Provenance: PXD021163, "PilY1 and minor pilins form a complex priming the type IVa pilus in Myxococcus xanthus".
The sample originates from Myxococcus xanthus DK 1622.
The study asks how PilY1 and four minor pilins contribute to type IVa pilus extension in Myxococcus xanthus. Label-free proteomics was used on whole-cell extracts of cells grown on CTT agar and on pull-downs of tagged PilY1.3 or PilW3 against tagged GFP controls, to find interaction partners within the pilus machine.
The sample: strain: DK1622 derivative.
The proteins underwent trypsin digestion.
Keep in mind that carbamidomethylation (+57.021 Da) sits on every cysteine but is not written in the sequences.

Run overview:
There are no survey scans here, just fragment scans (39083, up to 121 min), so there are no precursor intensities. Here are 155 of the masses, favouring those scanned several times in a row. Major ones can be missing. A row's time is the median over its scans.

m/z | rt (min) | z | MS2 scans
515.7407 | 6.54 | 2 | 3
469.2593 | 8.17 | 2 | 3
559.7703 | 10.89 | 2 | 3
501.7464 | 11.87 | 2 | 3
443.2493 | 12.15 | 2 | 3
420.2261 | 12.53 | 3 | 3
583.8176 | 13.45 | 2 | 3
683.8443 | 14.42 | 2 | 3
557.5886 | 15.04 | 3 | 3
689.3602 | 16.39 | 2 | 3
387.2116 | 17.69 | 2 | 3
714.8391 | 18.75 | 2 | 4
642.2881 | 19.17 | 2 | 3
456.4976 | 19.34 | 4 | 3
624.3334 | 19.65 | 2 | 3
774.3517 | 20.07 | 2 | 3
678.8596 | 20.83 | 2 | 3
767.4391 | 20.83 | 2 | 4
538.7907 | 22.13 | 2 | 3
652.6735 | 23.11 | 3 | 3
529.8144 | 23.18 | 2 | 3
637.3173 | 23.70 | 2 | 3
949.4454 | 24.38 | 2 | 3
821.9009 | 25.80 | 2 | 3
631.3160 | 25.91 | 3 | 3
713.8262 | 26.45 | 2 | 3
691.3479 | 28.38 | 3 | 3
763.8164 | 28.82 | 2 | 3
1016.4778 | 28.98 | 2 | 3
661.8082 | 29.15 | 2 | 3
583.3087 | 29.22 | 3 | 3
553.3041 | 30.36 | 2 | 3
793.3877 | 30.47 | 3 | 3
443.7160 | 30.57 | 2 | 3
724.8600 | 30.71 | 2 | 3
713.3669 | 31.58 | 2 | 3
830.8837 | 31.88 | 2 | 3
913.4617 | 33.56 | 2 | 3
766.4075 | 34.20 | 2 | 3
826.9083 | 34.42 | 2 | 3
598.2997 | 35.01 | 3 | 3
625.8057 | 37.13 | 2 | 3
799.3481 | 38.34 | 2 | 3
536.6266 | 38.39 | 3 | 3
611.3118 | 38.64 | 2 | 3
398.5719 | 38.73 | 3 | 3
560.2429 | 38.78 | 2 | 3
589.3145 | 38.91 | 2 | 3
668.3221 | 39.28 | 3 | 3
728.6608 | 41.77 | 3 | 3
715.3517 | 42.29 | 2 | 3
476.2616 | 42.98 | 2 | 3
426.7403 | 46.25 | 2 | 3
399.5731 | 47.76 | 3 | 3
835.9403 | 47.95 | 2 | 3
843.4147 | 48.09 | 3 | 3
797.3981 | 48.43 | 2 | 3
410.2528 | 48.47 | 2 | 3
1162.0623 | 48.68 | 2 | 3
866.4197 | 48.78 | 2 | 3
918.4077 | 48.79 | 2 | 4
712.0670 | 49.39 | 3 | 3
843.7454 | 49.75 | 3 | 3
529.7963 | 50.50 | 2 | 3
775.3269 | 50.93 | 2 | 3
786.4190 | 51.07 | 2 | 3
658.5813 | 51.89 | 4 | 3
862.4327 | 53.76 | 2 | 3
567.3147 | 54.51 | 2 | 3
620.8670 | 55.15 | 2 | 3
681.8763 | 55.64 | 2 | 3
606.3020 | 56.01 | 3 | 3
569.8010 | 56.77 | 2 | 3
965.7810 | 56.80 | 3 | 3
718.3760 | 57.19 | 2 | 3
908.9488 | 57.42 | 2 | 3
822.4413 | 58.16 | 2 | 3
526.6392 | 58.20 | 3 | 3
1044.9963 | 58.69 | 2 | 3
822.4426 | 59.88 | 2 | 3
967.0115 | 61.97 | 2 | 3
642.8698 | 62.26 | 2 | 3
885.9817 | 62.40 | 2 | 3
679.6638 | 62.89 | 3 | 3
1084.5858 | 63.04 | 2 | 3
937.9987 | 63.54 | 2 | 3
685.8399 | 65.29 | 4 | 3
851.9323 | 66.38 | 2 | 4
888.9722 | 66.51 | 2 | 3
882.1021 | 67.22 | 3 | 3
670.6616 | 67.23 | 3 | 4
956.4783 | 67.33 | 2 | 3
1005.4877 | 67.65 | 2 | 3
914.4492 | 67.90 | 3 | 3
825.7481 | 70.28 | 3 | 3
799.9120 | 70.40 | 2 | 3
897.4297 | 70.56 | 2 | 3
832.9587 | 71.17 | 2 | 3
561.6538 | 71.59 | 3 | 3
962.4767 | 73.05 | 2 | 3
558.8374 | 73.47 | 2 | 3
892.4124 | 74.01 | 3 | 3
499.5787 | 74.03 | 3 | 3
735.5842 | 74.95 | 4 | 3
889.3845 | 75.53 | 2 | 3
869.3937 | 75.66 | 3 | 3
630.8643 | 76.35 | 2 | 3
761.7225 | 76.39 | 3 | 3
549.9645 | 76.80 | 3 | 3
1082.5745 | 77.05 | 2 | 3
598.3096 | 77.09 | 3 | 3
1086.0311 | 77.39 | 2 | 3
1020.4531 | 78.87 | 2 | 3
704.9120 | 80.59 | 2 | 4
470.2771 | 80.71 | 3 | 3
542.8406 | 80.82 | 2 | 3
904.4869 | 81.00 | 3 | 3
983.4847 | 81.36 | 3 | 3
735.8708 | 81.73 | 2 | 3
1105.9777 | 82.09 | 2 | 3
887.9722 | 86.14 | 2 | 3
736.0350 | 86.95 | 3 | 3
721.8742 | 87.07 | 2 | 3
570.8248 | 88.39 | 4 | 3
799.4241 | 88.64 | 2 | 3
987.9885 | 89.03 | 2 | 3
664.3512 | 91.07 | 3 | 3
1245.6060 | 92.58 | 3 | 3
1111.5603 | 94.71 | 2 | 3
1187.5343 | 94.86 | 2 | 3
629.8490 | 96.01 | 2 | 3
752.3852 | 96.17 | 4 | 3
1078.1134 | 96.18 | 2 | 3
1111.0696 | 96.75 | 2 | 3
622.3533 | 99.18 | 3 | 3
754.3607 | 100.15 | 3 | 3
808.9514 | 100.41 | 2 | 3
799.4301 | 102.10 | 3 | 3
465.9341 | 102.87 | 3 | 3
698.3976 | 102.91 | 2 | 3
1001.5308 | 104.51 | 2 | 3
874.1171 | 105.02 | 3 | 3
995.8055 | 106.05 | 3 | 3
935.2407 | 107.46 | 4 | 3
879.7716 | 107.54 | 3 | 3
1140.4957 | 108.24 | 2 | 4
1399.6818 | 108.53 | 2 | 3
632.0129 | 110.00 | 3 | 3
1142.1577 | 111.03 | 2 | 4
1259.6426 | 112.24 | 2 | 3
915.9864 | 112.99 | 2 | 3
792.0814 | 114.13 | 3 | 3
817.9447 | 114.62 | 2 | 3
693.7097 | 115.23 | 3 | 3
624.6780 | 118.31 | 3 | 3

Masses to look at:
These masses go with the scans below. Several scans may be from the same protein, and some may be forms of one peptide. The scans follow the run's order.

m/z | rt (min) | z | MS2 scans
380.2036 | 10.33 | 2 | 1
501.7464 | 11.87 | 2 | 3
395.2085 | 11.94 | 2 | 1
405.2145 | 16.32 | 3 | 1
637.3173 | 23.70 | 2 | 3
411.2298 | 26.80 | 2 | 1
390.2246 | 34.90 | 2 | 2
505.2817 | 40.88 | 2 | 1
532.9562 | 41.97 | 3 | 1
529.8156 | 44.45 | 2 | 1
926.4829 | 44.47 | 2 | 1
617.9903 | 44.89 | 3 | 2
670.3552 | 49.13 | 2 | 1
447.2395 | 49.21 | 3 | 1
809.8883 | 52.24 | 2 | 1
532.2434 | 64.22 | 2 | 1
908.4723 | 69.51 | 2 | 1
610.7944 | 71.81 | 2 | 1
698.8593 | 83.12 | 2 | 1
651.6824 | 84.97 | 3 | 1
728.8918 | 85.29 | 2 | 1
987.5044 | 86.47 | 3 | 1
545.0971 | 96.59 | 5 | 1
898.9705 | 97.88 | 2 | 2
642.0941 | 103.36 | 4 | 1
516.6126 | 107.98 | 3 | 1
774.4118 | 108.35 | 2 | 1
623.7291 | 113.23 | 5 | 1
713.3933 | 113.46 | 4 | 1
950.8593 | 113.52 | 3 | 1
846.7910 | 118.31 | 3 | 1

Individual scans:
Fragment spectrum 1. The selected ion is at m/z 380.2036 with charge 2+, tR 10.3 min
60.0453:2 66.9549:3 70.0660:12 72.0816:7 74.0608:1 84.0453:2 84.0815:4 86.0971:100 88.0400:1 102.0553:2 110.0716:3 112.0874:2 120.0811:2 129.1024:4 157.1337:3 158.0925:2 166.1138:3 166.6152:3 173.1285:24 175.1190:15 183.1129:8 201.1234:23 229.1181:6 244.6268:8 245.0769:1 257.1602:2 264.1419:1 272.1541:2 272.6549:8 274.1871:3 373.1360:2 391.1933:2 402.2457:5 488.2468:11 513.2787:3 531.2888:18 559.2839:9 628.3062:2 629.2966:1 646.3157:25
Leading candidate: SLAPSER 80%; else LSAPSER 15%
The peaks leave doubt about the order of one residue pair.
What each peak is under the best match:
60.0453	a1
70.0660	immonium P
84.0453	immonium E-H2O
86.0971	immonium L/I
102.0553	immonium E
112.0874	immonium R-NH3
158.0925	y1-NH3
173.1285	a2
175.1190	y1
183.1129	b2-H2O
201.1234	b2
244.6268	y4^2+
391.1933	y3
488.2468	y4
559.2839	y5

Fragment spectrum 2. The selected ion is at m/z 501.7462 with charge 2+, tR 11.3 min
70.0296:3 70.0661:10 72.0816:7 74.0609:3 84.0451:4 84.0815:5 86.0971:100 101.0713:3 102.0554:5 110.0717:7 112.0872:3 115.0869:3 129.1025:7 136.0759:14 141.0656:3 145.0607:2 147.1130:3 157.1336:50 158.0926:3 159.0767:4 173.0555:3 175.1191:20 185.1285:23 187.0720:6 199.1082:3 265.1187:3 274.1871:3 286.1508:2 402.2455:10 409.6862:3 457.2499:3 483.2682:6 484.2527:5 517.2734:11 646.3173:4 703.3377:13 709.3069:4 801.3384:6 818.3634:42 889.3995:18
Leading candidate: LADGEDQVR 99%
What each peak is:
72.0816	immonium V
84.0451	immonium E-H2O
86.0971	immonium L/I
101.0713	immonium Q
102.0554	immonium E
112.0872	immonium R-NH3
145.0607	internal DG-CO
157.1336	a2
158.0926	y1-NH3
159.0767	internal AD-CO
173.0555	internal DG
175.1191	y1
185.1285	b2
187.0720	internal AD
274.1871	y2
402.2455	y3
409.6862	y7^2+
517.2734	y4
646.3173	y5
703.3377	y6
801.3384	y7-NH3
818.3634	y7
889.3995	y8

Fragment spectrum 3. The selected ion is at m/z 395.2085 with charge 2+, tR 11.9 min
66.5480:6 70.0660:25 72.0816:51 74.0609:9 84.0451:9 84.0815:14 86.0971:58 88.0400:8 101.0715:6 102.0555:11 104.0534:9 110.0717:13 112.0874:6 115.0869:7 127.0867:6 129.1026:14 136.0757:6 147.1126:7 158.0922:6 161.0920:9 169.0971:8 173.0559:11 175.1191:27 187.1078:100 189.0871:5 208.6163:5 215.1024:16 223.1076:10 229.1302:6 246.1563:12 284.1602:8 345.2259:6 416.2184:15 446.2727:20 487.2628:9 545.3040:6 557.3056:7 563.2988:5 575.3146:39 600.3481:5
Leading candidate: DVETVAR 99%
What each peak is:
72.0816	immonium V
74.0609	immonium T
84.0451	immonium E-H2O
88.0400	a1
102.0555	immonium E
112.0874	immonium R-NH3
158.0922	y1-NH3
175.1191	y1
187.1078	a2
215.1024	b2
229.1302	y2-NH3
246.1563	y2
345.2259	y3
446.2727	y4
557.3056	y5-H2O
575.3146	y5

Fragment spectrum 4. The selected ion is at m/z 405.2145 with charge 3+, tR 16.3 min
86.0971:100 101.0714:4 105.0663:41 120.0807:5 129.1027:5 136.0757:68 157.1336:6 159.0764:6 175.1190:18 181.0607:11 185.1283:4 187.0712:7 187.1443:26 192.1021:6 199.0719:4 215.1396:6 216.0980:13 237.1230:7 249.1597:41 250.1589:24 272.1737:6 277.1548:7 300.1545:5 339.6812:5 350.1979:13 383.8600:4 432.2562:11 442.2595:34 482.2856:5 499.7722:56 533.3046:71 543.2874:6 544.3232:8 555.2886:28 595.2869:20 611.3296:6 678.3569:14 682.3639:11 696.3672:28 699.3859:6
Leading candidate: SQDALAEARPR 99%
What each peak is:
86.0971	immonium L/I
101.0714	immonium Q
157.1336	internal AL-CO
159.0764	internal DA-CO
175.1190	y1
185.1283	internal AL
187.0712	internal DA
199.0719	b2-NH3
216.0980	b2
250.1589	y4^2+
272.1737	y2
300.1545	internal DAL
350.1979	y6^2+
442.2595	y8^2+
482.2856	y4-NH3
499.7722	y9^2+
555.2886	y10-NH3^2+
611.3296	y5-NH3
682.3639	y6-NH3
699.3859	y6

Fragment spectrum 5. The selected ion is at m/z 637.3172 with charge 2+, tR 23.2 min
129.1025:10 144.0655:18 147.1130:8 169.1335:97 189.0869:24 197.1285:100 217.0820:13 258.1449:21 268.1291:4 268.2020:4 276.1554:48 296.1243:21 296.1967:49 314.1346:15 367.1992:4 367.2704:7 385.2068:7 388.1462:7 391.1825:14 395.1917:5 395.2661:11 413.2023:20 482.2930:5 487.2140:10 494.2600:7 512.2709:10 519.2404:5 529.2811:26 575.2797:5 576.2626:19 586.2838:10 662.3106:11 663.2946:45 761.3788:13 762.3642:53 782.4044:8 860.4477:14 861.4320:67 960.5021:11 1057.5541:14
Leading candidate: no confident match

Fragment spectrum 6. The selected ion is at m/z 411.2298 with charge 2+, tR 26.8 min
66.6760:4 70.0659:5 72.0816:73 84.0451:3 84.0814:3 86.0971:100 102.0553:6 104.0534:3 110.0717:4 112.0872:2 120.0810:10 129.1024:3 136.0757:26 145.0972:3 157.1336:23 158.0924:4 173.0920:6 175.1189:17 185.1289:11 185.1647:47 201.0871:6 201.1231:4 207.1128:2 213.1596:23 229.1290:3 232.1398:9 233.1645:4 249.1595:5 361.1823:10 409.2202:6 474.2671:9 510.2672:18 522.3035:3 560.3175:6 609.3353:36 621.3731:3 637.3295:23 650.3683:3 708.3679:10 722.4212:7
Leading candidate: LAYIEGR 99%
What each peak is:
84.0451	immonium E-H2O
86.0971	immonium L/I
102.0553	immonium E
112.0872	immonium R-NH3
136.0757	immonium Y
157.1336	a2
158.0924	y1-NH3
175.1189	y1
185.1289	b2
232.1398	y2
361.1823	y3
474.2671	y4
637.3295	y5
708.3679	y6
Probably co-isolated: VLVTYAR/2 at m/z 411.25, with b2 213.1596, y3 409.2202, y4 510.2672, y5 609.3353, y6 722.4212

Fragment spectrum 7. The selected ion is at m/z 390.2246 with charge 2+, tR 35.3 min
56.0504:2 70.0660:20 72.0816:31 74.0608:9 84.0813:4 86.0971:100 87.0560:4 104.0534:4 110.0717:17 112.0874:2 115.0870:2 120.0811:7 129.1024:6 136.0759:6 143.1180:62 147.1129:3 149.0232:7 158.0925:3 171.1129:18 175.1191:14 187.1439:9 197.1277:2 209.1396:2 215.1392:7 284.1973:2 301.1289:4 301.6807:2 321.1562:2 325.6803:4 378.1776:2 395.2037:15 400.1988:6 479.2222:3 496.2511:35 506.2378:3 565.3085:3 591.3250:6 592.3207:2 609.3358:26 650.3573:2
Leading candidate: GLLTGYR 98%
What each peak is:
74.0608	immonium T
86.0971	immonium L/I
112.0874	immonium R-NH3
136.0759	immonium Y
143.1180	a2
158.0925	y1-NH3
171.1129	b2
175.1191	y1
187.1439	internal LT-CO
197.1277	internal LT-H2O
215.1392	internal LT
284.1973	b3
321.1562	y2-NH3
378.1776	y3-NH3
395.2037	y3
479.2222	y4-NH3
496.2511	y4
591.3250	y5-H2O
609.3358	y5

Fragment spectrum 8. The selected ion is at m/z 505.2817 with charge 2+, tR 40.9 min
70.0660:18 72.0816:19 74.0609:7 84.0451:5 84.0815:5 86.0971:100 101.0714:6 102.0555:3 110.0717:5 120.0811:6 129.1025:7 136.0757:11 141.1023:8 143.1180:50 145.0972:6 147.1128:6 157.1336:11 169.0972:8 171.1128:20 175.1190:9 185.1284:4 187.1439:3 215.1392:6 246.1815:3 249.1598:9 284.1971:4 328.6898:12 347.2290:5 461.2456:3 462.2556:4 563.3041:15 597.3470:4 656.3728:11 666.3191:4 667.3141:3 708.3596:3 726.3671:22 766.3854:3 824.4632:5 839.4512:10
Leading candidate: GLLYTDTVK 99%
What each peak is:
72.0816	immonium V
74.0609	immonium T
84.0815	immonium K-NH3
86.0971	immonium L/I
129.1025	y1-H2O
136.0757	immonium Y
143.1180	a2
147.1128	y1
171.1128	b2
246.1815	y2
284.1971	b3
347.2290	y3
462.2556	y4
563.3041	y5
708.3596	y6-H2O
726.3671	y6
839.4512	y7

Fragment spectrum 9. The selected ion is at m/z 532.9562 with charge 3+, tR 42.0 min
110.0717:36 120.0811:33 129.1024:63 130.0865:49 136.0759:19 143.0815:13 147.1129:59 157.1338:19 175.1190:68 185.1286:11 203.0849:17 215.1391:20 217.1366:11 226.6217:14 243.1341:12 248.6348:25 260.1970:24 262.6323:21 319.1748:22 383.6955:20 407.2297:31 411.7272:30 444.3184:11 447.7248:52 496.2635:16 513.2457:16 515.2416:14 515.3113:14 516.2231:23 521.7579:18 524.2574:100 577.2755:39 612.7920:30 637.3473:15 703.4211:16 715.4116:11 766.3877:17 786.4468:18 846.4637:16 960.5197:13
Leading candidate: TREHLEQMQALLK 99%
What each peak is:
110.0717	immonium H
129.1024	y1-H2O
130.0865	y1-NH3
147.1129	y1
157.1338	internal AL-CO
185.1286	internal AL
215.1391	internal LE-CO
243.1341	internal LE
260.1970	y2
262.6323	b4^2+
319.1748	b5^2+
383.6955	b6^2+
444.3184	y4
447.7248	b7^2+
496.2635	a4
513.2457	b8^2+
524.2574	b4
577.2755	b9^2+
612.7920	b10^2+
637.3473	b5
703.4211	y6
766.3877	b6
960.5197	y8

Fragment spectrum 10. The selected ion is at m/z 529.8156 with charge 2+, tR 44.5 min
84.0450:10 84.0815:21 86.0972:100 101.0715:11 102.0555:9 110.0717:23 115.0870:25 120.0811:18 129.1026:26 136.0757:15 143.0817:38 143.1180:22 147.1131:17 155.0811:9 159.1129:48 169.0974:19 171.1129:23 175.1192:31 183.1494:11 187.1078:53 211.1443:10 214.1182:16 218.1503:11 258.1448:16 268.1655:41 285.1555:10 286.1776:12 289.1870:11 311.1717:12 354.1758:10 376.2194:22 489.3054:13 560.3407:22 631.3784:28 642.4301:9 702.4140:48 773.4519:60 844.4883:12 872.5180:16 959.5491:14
Leading candidate: VSVAAAALSAAK 99%
What each peak is:
84.0815	immonium K-NH3
86.0972	immonium L/I
115.0870	internal AA-CO
129.1026	y1-H2O
143.0817	internal AA
143.1180	internal VA-CO
147.1131	y1
159.1129	a2
169.0974	b2-H2O
171.1129	internal VA
187.1078	b2
214.1182	internal AAA
218.1503	y2
258.1448	internal SVA
268.1655	b3-H2O
285.1555	internal AAAA
286.1776	b3
289.1870	y3
376.2194	y4
489.3054	y5
560.3407	y6
631.3784	y7
702.4140	y8
773.4519	y9
872.5180	y10
959.5491	y11

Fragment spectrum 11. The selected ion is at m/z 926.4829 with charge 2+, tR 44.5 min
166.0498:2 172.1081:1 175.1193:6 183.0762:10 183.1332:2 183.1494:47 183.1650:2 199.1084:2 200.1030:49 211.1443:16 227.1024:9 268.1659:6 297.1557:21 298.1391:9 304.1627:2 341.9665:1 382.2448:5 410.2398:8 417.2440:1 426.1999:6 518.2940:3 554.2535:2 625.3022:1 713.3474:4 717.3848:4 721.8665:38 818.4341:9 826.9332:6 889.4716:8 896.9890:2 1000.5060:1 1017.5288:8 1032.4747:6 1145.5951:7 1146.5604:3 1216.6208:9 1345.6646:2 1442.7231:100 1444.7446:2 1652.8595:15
Leading candidate: AQPIPEAQQATAQTLER 99%
What each peak is:
172.1081	a2
175.1193	y1
183.0762	b2-NH3
183.1494	internal PI-CO
199.1084	internal PE-CO
200.1030	b2
211.1443	internal PI
227.1024	internal PE
297.1557	b3
298.1391	internal PEA
304.1627	y2
382.2448	a4
410.2398	b4
417.2440	y3
426.1999	internal PEAQ
518.2940	y4
554.2535	internal PEAQQ
713.3474	y13-NH3^2+
717.3848	y6
721.8665	y13^2+
818.4341	y7
826.9332	y15^2+
889.4716	y8
1000.5060	y9-NH3
1017.5288	y9
1145.5951	y10
1216.6208	y11
1345.6646	y12
1442.7231	y13
1652.8595	y15

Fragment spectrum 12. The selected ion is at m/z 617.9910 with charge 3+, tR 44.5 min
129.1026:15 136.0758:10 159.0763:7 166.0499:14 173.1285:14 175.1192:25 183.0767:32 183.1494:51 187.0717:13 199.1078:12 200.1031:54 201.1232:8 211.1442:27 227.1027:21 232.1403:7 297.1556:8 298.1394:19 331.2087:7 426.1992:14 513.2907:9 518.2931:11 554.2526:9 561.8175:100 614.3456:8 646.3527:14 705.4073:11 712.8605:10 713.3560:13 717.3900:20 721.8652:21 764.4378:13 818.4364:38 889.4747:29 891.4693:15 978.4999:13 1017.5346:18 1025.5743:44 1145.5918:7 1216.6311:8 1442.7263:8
Same neutral mass as scan 11, in a different charge state and at about the same time. Shared peaks include scan 11's y6, y7, y8, y9, y10, y11, y13 and y13^2+.
Leading candidate: AQPIPEAQQATAQTLER 99%
What each peak is:
175.1192	y1
183.0767	b2-NH3
183.1494	internal PI-CO
199.1078	internal PE-CO
200.1031	b2
211.1442	internal PI
227.1027	internal PE
297.1556	b3
298.1394	internal PEA
426.1992	internal PEAQ
518.2931	y4
646.3527	y5
712.8605	y13-H2O^2+
713.3560	y13-NH3^2+
717.3900	y6
721.8652	y13^2+
818.4364	y7
889.4747	y8
1017.5346	y9
1145.5918	y10
1216.6311	y11
1442.7263	y13

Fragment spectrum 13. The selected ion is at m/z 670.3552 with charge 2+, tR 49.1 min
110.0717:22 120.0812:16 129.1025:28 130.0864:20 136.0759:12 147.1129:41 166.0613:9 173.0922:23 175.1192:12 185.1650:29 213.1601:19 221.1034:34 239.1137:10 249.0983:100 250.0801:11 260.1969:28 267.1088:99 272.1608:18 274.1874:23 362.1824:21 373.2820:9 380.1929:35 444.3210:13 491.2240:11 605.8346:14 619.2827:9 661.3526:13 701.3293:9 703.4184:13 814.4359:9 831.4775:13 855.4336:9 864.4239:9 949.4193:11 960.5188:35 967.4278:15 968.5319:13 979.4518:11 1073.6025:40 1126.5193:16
Compared with scan 9, the neutral mass is about 257.15 Da lighter. The peaks in common include that scan's y1, y2, y4, y6 and y8. Shifted by that mass: scan 9's b4 to 267.1088 (b2 here), b5 to 380.1929 (b3 here).
Leading candidate: EHLEQMQALLK 99%
What each peak is:
110.0717	immonium H
129.1025	y1-H2O
130.0864	y1-NH3
147.1129	y1
239.1137	a2
249.0983	b2-H2O
260.1969	y2
267.1088	b2
362.1824	b3-H2O
373.2820	y3
380.1929	b3
444.3210	y4
491.2240	b4-H2O
605.8346	y10^2+
619.2827	b5-H2O
661.3526	p-H2O^2+
703.4184	y6
831.4775	y7
949.4193	b8-H2O
960.5188	y8
967.4278	b8
1073.6025	y9

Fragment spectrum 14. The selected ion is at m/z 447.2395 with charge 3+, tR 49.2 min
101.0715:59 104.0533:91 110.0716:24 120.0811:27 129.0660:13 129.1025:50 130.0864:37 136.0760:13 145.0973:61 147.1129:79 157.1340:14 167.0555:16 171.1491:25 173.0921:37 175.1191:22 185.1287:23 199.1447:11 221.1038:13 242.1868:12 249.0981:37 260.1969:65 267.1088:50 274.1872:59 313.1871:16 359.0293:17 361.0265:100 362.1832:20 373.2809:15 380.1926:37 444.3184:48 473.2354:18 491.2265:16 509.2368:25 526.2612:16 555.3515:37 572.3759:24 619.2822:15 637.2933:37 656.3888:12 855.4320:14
The same neutral mass as scan 13, at another charge and at about the same time. Shared peaks include that scan's b2, b3, y1, y2, y3 and y4.
Leading candidate: EHLEQMQALLK 99%
What each peak is:
101.0715	immonium Q
104.0533	immonium M
110.0716	immonium H
129.1025	y1-H2O
130.0864	y1-NH3
147.1129	y1
157.1340	internal AL-CO
185.1287	internal AL
242.1868	y2-H2O
249.0981	b2-H2O
260.1969	y2
267.1088	b2
313.1871	internal QAL
362.1832	b3-H2O
373.2809	y3
380.1926	b3
444.3184	y4
491.2265	b4-H2O
509.2368	b4
555.3515	y5-NH3
572.3759	y5
619.2822	b5-H2O
637.2933	b5

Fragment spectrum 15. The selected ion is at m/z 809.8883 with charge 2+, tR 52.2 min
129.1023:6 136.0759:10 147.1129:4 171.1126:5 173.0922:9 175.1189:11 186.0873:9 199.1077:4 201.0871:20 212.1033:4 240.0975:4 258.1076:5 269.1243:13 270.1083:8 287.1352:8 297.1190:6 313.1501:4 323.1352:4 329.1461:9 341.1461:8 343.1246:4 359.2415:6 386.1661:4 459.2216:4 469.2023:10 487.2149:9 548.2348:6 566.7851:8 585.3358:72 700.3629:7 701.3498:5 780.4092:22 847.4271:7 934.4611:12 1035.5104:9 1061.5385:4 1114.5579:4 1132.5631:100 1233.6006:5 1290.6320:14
Leading candidate: AEQGTPTSFDPEALR 99%
What each peak is:
171.1126	internal TP-CO
173.0922	a2
175.1189	y1
186.0873	internal QG
199.1077	internal TP
201.0871	b2
240.0975	internal EQ-H2O
258.1076	internal EQ
269.1243	internal QGT-H2O
287.1352	internal QGT
329.1461	b3
359.2415	y3
386.1661	b4
459.2216	y8-NH3^2+
469.2023	b5-H2O
487.2149	b5
548.2348	internal PTSFD
566.7851	y10^2+
585.3358	y5
700.3629	y6
847.4271	y7
934.4611	y8
1035.5104	y9
1114.5579	y10-H2O
1132.5631	y10
1233.6006	y11
1290.6320	y12

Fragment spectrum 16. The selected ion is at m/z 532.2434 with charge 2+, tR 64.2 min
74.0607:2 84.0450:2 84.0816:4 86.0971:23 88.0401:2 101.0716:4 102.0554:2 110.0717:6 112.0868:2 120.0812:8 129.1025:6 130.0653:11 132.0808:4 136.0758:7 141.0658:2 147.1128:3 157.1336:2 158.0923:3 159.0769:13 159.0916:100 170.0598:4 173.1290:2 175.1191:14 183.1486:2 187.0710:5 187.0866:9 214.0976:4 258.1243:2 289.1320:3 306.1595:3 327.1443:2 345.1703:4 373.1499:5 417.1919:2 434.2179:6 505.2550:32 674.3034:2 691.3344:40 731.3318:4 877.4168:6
Leading candidate: DAWWAQMR 99%
What each peak is:
84.0450	immonium Q-NH3
88.0401	a1
101.0716	immonium Q
112.0868	immonium R-NH3
158.0923	y1-NH3
159.0769	a2
159.0916	immonium W
175.1191	y1
187.0710	b2
258.1243	internal AW
289.1320	y2-NH3
306.1595	y2
373.1499	b3
417.1919	y3-NH3
434.2179	y3
505.2550	y4
674.3034	y5-NH3
691.3344	y5
877.4168	y6

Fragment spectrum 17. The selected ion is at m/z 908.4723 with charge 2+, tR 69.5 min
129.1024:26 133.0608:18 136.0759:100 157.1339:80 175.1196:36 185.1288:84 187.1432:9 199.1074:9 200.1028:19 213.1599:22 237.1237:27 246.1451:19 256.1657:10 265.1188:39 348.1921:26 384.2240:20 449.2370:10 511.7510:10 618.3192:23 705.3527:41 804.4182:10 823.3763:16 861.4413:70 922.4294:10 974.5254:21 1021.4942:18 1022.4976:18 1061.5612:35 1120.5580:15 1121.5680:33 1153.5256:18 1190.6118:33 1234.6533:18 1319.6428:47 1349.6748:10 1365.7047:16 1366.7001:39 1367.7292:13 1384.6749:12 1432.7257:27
Leading candidate: ALAQLEESLGVSGSEAVR 99%
What each peak is:
157.1339	a2
175.1196	y1
185.1288	b2
200.1028	internal AQ
256.1657	b3
384.2240	b4
618.3192	y6
705.3527	y7
804.4182	y8
861.4413	y9
974.5254	y10
1061.5612	y11
1319.6428	y13
1432.7257	y14

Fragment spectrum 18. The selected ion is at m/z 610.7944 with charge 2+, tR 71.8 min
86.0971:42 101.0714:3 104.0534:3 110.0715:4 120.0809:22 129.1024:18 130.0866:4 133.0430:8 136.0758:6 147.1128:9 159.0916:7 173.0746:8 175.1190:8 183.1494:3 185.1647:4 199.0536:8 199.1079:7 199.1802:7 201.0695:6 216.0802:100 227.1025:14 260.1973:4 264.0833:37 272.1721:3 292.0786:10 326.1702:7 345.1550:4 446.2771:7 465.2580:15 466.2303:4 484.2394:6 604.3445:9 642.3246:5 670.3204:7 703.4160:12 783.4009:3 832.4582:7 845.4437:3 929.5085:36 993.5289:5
Leading candidate: CMPEVSAWLK 99%
What each peak is:
86.0971	immonium L/I
104.0534	immonium M
129.1024	y1-H2O
130.0866	y1-NH3
133.0430	a1
147.1128	y1
159.0916	immonium W
199.1079	internal PE-CO
227.1025	internal PE
260.1973	y2
264.0833	a2
292.0786	b2
326.1702	internal PEV
345.1550	internal SAW
446.2771	y3
465.2580	y8^2+
484.2394	internal PEVSA
604.3445	y5
670.3204	internal PEVSAW
703.4160	y6
832.4582	y7
929.5085	y8

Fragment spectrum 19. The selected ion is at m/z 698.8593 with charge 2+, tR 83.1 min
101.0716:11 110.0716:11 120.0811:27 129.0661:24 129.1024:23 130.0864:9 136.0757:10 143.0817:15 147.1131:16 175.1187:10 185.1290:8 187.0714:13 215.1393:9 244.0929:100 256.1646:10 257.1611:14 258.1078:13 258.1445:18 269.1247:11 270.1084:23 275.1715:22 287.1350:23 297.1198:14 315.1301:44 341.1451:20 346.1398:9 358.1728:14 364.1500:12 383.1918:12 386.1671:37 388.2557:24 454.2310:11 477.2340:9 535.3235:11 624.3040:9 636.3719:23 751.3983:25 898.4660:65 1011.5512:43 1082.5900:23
Leading candidate: AGDAALFDTFLQK 99%
What each peak is:
101.0716	a2
120.0811	immonium F
129.0661	b2
129.1024	y1-H2O
130.0864	y1-NH3
143.0817	internal AA
147.1131	y1
185.1290	internal AL
187.0714	internal DA
244.0929	b3
256.1646	internal AAL
257.1611	y2-H2O
258.1078	internal DAA
258.1445	y2-NH3
275.1715	y2
287.1350	a4
297.1198	b4-H2O
315.1301	b4
346.1398	internal FDT-H2O
358.1728	a5
364.1500	internal FDT
386.1671	b5
388.2557	y3
477.2340	internal LFDT
535.3235	y4
636.3719	y5
751.3983	y6
898.4660	y7
1011.5512	y8
1082.5900	y9

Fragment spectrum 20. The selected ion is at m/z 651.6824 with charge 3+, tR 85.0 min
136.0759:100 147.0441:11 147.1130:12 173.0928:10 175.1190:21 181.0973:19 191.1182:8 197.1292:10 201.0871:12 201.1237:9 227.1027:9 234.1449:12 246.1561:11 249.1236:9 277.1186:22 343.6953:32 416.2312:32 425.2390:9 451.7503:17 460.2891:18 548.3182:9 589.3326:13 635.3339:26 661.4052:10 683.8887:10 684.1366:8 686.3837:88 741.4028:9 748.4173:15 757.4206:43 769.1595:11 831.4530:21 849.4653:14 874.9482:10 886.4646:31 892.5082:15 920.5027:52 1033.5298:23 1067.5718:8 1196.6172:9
Leading candidate: RYLMALTAFEAPELTAR 99%
What each peak is:
136.0759	immonium Y
173.0928	internal TA
175.1190	y1
201.0871	internal EA
227.1027	internal PE
246.1561	y2
249.1236	internal FE-CO
277.1186	internal FE
343.6953	y6^2+
416.2312	b3-NH3
425.2390	b7^2+
451.7503	b8-H2O^2+
460.2891	y4
589.3326	y5
635.3339	b5
686.3837	y6
748.4173	b6
757.4206	y7
831.4530	b7-H2O
849.4653	b7
886.4646	y8
892.5082	a8
920.5027	b8
1033.5298	y9
1067.5718	b9
1196.6172	b10

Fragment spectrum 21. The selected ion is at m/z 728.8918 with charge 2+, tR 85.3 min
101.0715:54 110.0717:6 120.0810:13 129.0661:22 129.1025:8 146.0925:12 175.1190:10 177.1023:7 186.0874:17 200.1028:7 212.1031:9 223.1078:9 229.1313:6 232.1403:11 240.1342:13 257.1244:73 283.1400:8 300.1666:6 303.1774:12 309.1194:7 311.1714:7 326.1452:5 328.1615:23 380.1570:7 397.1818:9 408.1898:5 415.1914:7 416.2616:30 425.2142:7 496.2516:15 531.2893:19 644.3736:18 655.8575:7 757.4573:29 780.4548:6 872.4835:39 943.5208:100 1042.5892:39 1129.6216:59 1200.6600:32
Leading candidate: AGQASVADLLDLAGR 99%
What each peak is:
101.0715	a2
129.0661	b2
175.1190	y1
186.0874	internal GQ
200.1028	internal QA
229.1313	a3
232.1403	y2
257.1244	b3
300.1666	a4
303.1774	y3
328.1615	b4
397.1818	b5-H2O
415.1914	b5
416.2616	y4
496.2516	b6-H2O
531.2893	y5
644.3736	y6
655.8575	y13-H2O^2+
757.4573	y7
872.4835	y8
943.5208	y9
1042.5892	y10
1129.6216	y11
1200.6600	y12

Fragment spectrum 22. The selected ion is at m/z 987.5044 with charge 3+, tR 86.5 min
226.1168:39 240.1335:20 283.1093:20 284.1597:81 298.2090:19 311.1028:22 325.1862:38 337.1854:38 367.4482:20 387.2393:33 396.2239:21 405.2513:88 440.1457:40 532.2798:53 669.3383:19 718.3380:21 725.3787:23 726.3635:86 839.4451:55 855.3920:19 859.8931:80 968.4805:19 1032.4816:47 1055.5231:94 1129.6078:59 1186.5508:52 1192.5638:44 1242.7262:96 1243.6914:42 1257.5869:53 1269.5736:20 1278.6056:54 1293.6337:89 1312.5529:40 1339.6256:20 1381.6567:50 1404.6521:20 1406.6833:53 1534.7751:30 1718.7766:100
Leading candidate: KYLPQVASLELPGCFAMSELGHGSNVR 90%
What each peak is:
226.1168	internal PQ
325.1862	internal PQV
387.2393	b3-H2O
396.2239	internal PQVA
405.2513	b3
532.2798	y5
669.3383	y6
726.3635	y7
839.4451	y8
859.8931	y16^2+
968.4805	y9
1055.5231	y10
1129.6078	b10
1186.5508	y11
1242.7262	b11
1257.5869	y12
1278.6056	y24^2+
1404.6521	y13
1718.7766	y16

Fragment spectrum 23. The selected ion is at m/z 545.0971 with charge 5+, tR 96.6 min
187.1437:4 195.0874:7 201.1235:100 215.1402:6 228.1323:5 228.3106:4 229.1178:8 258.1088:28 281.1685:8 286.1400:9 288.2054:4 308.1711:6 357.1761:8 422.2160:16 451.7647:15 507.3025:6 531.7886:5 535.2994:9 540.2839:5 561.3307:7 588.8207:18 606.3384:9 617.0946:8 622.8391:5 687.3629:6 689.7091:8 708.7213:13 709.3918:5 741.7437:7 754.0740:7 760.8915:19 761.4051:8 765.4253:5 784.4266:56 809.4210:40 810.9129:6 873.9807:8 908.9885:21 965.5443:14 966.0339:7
Leading candidate: AADIGAVGHLAKPFELNDLLDMVRR 99%
What each peak is:
195.0874	internal GH
201.1235	internal DI-CO
228.1323	internal LN
229.1178	internal DI
258.1088	b3
281.1685	y4^2+
286.1400	internal DIG
308.1711	internal GHL
357.1761	internal ELN
451.7647	y7^2+
561.3307	y4
606.3384	y15^3+
622.8391	y10^2+
687.3629	y11^2+
689.7091	y17^3+
708.7213	y18^3+
741.7437	y19^3+
760.8915	y12^2+
765.4253	y20^3+
784.4266	y21^3+
809.4210	y13^2+
908.9885	y15^2+
965.5443	y16^2+

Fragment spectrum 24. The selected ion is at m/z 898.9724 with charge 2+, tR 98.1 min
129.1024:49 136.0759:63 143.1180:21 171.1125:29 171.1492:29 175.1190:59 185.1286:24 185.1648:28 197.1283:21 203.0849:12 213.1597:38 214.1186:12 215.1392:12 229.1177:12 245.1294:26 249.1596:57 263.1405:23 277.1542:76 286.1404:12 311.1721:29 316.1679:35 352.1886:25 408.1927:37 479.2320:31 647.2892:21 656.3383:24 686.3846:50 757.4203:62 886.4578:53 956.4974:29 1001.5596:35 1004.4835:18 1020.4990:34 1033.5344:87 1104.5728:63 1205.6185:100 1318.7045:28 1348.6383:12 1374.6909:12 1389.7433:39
Compared with scan 20, the neutral mass is about 156.10 Da lighter. The peaks in common include that scan's y1, y6, y7, y8 and y9. Shifted by that mass: scan 20's b5 to 479.2320 (b4 here).
Leading candidate: YLMALTAFEAPELTAR 90%
What each peak is:
136.0759	immonium Y
175.1190	y1
185.1286	internal AL
197.1283	internal LT-H2O
203.0849	internal MA
215.1392	internal LT
249.1596	a2
277.1542	b2
316.1679	internal LMA
408.1927	b3
479.2320	b4
686.3846	y6
757.4203	y7
886.4578	y8
1033.5344	y9
1104.5728	y10
1205.6185	y11
1318.7045	y12
1389.7433	y13

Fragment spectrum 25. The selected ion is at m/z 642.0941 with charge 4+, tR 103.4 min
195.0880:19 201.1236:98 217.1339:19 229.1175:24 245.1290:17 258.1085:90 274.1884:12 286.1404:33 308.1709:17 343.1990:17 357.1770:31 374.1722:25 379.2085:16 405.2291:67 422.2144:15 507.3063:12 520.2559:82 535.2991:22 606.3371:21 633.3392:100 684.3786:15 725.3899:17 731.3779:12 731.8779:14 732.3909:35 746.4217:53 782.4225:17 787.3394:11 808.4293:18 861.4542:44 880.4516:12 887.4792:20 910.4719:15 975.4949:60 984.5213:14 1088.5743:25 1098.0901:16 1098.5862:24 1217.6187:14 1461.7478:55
Compared with scan 23, the neutral mass is about 156.10 Da lighter. Shared peaks include that scan's b3. Shifted by that mass, divided by the ion's charge: that scan's y4 to 405.2291 (y3 here), y13^2+ to 731.3779 (y12^2+ here), y16^2+ to 887.4792 (y15^2+ here), y21^3+ to 732.3909 (y20^3+ here).
Leading candidate: AADIGAVGHLAKPFELNDLLDMVR 99%
What each peak is:
195.0880	internal GH
201.1236	internal DI-CO
217.1339	internal PF-CO
229.1175	internal DI
245.1290	internal PF
258.1085	b3
274.1884	y2
286.1404	internal DIG
308.1709	y5-H2O^2+
357.1770	internal ELN
374.1722	internal PFE
379.2085	internal GHLA
405.2291	y3
520.2559	y4
633.3392	y5
731.3779	y12^2+
731.8779	y12^2+ 13C
732.3909	y20^3+
746.4217	y6
808.4293	y22^3+
861.4542	y7
887.4792	y15^2+
910.4719	b18^2+
975.4949	y8
984.5213	y17^2+
1088.5743	y9
1098.0901	y20^2+
1098.5862	y20^2+ 13C
1217.6187	y10
1461.7478	y12

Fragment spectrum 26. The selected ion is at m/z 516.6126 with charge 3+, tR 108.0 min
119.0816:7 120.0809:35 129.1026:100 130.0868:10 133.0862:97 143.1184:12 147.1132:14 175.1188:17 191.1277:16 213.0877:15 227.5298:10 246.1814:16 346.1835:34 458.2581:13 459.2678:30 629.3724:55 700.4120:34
Leading candidate: TQDVASFVAGLLGNR 90%
What each peak is:
120.0809	immonium F
175.1188	y1
213.0877	b2-NH3
346.1835	y3
459.2678	y4
629.3724	y6
700.4120	y7

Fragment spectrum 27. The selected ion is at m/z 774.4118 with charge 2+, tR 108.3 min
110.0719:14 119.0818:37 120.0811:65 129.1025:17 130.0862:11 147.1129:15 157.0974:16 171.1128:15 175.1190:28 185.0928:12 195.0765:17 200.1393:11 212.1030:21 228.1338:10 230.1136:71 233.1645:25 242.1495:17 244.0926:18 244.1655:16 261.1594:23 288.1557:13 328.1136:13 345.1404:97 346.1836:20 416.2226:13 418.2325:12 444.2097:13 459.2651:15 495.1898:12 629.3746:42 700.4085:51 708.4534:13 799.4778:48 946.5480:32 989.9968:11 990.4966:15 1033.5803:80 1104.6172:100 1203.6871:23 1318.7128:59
The same neutral mass as scan 26, at another charge and at about the same time. Recurring here: scan 26's y1, y3, y4, y6 and y7.
Leading candidate: TQDVASFVAGLLGNR 99%
What each peak is:
120.0811	immonium F
171.1128	internal VA
175.1190	y1
212.1030	b2-H2O
228.1338	internal VAG
230.1136	b2
242.1495	internal AGL
244.0926	internal QD
328.1136	b3-NH3
345.1404	b3
346.1836	y3
444.2097	b4
459.2651	y4
629.3746	y6
700.4085	y7
799.4778	y8
946.5480	y9
1033.5803	y10
1104.6172	y11
1203.6871	y12
1318.7128	y13

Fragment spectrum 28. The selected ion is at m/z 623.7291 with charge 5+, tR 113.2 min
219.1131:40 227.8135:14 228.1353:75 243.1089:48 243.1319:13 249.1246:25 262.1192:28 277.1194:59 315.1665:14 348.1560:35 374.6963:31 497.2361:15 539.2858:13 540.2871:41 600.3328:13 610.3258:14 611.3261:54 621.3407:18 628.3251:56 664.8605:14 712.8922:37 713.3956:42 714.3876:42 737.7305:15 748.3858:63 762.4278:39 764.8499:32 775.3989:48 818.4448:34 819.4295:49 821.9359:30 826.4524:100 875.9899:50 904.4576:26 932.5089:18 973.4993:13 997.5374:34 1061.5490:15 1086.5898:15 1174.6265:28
Leading candidate: LSAGVEAFEAFNQVQVHLLELAHAHVER 99%
What each peak is:
219.1131	internal AF
228.1353	internal QV
243.1089	internal NQ
243.1319	internal LE
249.1246	internal FE-CO
262.1192	internal FN
277.1194	internal FE
315.1665	internal SAGV
348.1560	internal EAF
374.6963	y6^2+
539.2858	b6-H2O
540.2871	y4
600.3328	a7
610.3258	b7-H2O
611.3261	y5
628.3251	b7
712.8922	y12^2+
713.3956	y12^2+ 13C
737.7305	y19^3+
748.3858	y6
762.4278	y13^2+
775.3989	b8
819.4295	y7
826.4524	y14^2+
875.9899	y15^2+
932.5089	y8
1061.5490	y9
1174.6265	y10

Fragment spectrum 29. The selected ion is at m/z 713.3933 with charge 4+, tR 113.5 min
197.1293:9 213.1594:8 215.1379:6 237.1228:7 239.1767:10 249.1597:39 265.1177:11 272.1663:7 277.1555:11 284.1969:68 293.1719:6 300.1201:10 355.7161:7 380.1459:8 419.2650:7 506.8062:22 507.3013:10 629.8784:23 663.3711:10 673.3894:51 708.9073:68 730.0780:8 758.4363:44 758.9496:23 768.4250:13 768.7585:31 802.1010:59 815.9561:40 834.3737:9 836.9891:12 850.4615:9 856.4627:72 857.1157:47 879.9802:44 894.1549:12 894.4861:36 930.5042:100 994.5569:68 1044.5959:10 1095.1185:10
Leading candidate: GLLYTDTVKTQDVASFVAGLLGNRVGR 99%
What each peak is:
237.1228	internal YT-CO
249.1597	internal LY-CO
265.1177	internal YT
277.1555	internal LY
284.1969	b3
380.1459	internal YTD
506.8062	y10^2+
629.8784	y12^2+
663.3711	y19^3+
673.3894	y13^2+
708.9073	y14^2+
730.0780	y21^3+
758.4363	y15^2+
768.4250	y22^3+
768.7585	y22^3+ 13C
802.1010	y23^3+
815.9561	y16^2+
856.4627	y24^3+
879.9802	y17^2+
894.1549	y25^3+
894.4861	y25^3+ 13C
930.5042	y18^2+
994.5569	y19^2+

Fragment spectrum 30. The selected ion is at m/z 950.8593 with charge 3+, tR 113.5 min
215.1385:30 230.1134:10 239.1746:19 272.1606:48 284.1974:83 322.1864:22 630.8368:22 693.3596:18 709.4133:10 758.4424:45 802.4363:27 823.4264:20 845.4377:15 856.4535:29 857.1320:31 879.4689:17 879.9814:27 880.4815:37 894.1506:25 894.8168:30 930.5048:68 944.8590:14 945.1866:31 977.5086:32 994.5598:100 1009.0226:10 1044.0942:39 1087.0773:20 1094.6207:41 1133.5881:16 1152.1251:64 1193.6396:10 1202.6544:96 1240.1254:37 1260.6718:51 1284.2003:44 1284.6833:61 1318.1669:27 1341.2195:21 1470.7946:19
The same neutral mass as scan 29, at another charge and at about the same time. Recurring here: that scan's b3, y15^2+, y17^2+, y18^2+, y19^2+, y24^3+ and y25^3+.
Leading candidate: GLLYTDTVKTQDVASFVAGLLGNRVGR 90%
What each peak is:
230.1134	internal TQ
284.1974	b3
758.4424	y15^2+
845.4377	b8-H2O
856.4535	y24^3+
879.9814	y17^2+
880.4815	y17^2+ 13C
894.1506	y25^3+
930.5048	y18^2+
944.8590	p-H2O^3+
945.1866	p-NH3^3+
994.5598	y19^2+
1044.0942	y20^2+
1094.6207	y21^2+
1152.1251	y22^2+
1193.6396	y23-H2O^2+
1202.6544	y23^2+
1260.6718	b24^2+
1284.2003	y24^2+

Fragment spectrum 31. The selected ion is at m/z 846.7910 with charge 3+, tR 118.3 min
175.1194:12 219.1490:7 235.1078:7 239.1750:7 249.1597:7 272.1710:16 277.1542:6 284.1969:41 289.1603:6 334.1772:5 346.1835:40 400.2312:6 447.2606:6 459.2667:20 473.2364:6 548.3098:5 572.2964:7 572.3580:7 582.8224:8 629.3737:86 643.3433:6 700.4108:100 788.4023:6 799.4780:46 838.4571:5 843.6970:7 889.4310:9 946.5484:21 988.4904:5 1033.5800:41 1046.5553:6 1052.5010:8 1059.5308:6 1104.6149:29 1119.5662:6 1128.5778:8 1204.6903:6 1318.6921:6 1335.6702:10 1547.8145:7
Against scan 30, this peptide measures about 312.20 Da lighter. The peaks in common include that scan's b3. Shifted by that mass, divided by the ion's charge: that scan's y19^2+ to 838.4571 (y16^2+ here), y23^2+ to 1046.5553 (y20^2+ here).
Leading candidate: GLLYTDTVKTQDVASFVAGLLGNR 99%
What each peak is:
175.1194	y1
235.1078	internal SF
249.1597	internal LY-CO
277.1542	internal LY
284.1969	b3
289.1603	y2
334.1772	internal SFV
346.1835	y3
447.2606	b4
459.2667	y4
473.2364	internal KTQD
548.3098	b5
572.3580	y5
629.3737	y6
700.4108	y7
788.4023	b15-NH3^2+
799.4780	y8
838.4571	y16^2+
946.5484	y9
1033.5800	y10
1046.5553	y20^2+
1104.6149	y11
1119.5662	y21-NH3^2+
1335.6702	b12
1547.8145	y15

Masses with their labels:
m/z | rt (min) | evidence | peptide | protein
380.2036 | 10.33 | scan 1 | SLAPSER (uncertain) | Aminopeptidase (Q1CXD4), if the peptide is right
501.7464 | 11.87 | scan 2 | LADGEDQVR | Aminopeptidase (Q1CXD4)
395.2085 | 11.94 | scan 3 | DVETVAR | acyl-CoA oxidase (Q1CYG7)
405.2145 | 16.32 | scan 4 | SQDALAEARPR | Aminopeptidase (Q1CXD4)
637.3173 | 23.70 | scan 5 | unknown | -
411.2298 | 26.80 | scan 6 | LAYIEGR | Aminopeptidase (Q1CXD4)
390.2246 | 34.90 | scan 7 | GLLTGYR | acyl-CoA oxidase (Q1CYG7)
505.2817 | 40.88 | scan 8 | GLLYTDTVK | Aminopeptidase (Q1CXD4)
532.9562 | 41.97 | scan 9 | TREHLEQMQALLK | Aminopeptidase (Q1CXD4)
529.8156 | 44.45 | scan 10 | VSVAAAALSAAK | acyl-CoA oxidase (Q1CYG7)
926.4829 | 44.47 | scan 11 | AQPIPEAQQATAQTLER | Aminopeptidase (Q1CXD4)
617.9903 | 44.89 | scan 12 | AQPIPEAQQATAQTLER | Aminopeptidase (Q1CXD4)
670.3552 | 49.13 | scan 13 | EHLEQMQALLK | Aminopeptidase (Q1CXD4)
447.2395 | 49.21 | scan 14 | EHLEQMQALLK | Aminopeptidase (Q1CXD4)
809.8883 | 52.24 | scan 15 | AEQGTPTSFDPEALR | acyl-CoA oxidase (Q1CYG7)
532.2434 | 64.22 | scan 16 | DAWWAQMR | Aminopeptidase (Q1CXD4)
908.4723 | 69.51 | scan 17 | ALAQLEESLGVSGSEAVR | acyl-CoA oxidase (Q1CYG7)
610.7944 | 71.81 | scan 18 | CMPEVSAWLK | Aminopeptidase (Q1CXD4)
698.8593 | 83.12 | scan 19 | AGDAALFDTFLQK | Aminopeptidase (Q1CXD4)
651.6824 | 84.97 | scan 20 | RYLMALTAFEAPELTAR | Aminopeptidase (Q1CXD4)
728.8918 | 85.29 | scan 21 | AGQASVADLLDLAGR | Aminopeptidase (Q1CXD4)
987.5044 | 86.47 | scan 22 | KYLPQVASLELPGCFAMSELGHGSNVR | acyl-CoA oxidase (Q1CYG7)
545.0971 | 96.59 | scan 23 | AADIGAVGHLAKPFELNDLLDMVRR | Response regulator (Q1D852)
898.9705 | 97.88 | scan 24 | YLMALTAFEAPELTAR | Aminopeptidase (Q1CXD4)
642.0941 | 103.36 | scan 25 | AADIGAVGHLAKPFELNDLLDMVR | Response regulator (Q1D852)
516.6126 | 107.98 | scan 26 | TQDVASFVAGLLGNR | Aminopeptidase (Q1CXD4)
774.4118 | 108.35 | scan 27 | TQDVASFVAGLLGNR | Aminopeptidase (Q1CXD4)
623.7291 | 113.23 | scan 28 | LSAGVEAFEAFNQVQVHLLELAHAHVER | acyl-CoA oxidase (Q1CYG7)
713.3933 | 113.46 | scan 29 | GLLYTDTVKTQDVASFVAGLLGNRVGR | Aminopeptidase (Q1CXD4)
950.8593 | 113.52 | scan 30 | GLLYTDTVKTQDVASFVAGLLGNRVGR | Aminopeptidase (Q1CXD4)
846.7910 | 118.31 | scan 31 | GLLYTDTVKTQDVASFVAGLLGNR | Aminopeptidase (Q1CXD4)

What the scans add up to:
- Scans 2, 4, 6, 8, 9, 11, 12, 13, 14, 16, 18, 19, 20, 21, 24, 26, 27, 29, 30 and 31: 16 peptides of Aminopeptidase (MXAN_6822, Q1CXD4). These scans cover residues 564-578, 595-610, 655-665, 692-704, 716-732, 735-769, 798-827 and 838-847 of its 850 residues. Scan 1 may belong here too.
- Scans 3, 7, 10, 15, 17, 22 and 28: 7 peptides of acyl-CoA oxidase (MXAN_6432, Q1CYG7). These scans cover residues 7-24, 35-49, 157-190, 322-333, 465-471 and 538-565 of its 660 residues.
- Scans 23 and 25: 2 peptides of Response regulator (MXAN_2962, Q1D852). These scans cover residues 90-114 of its 125 residues.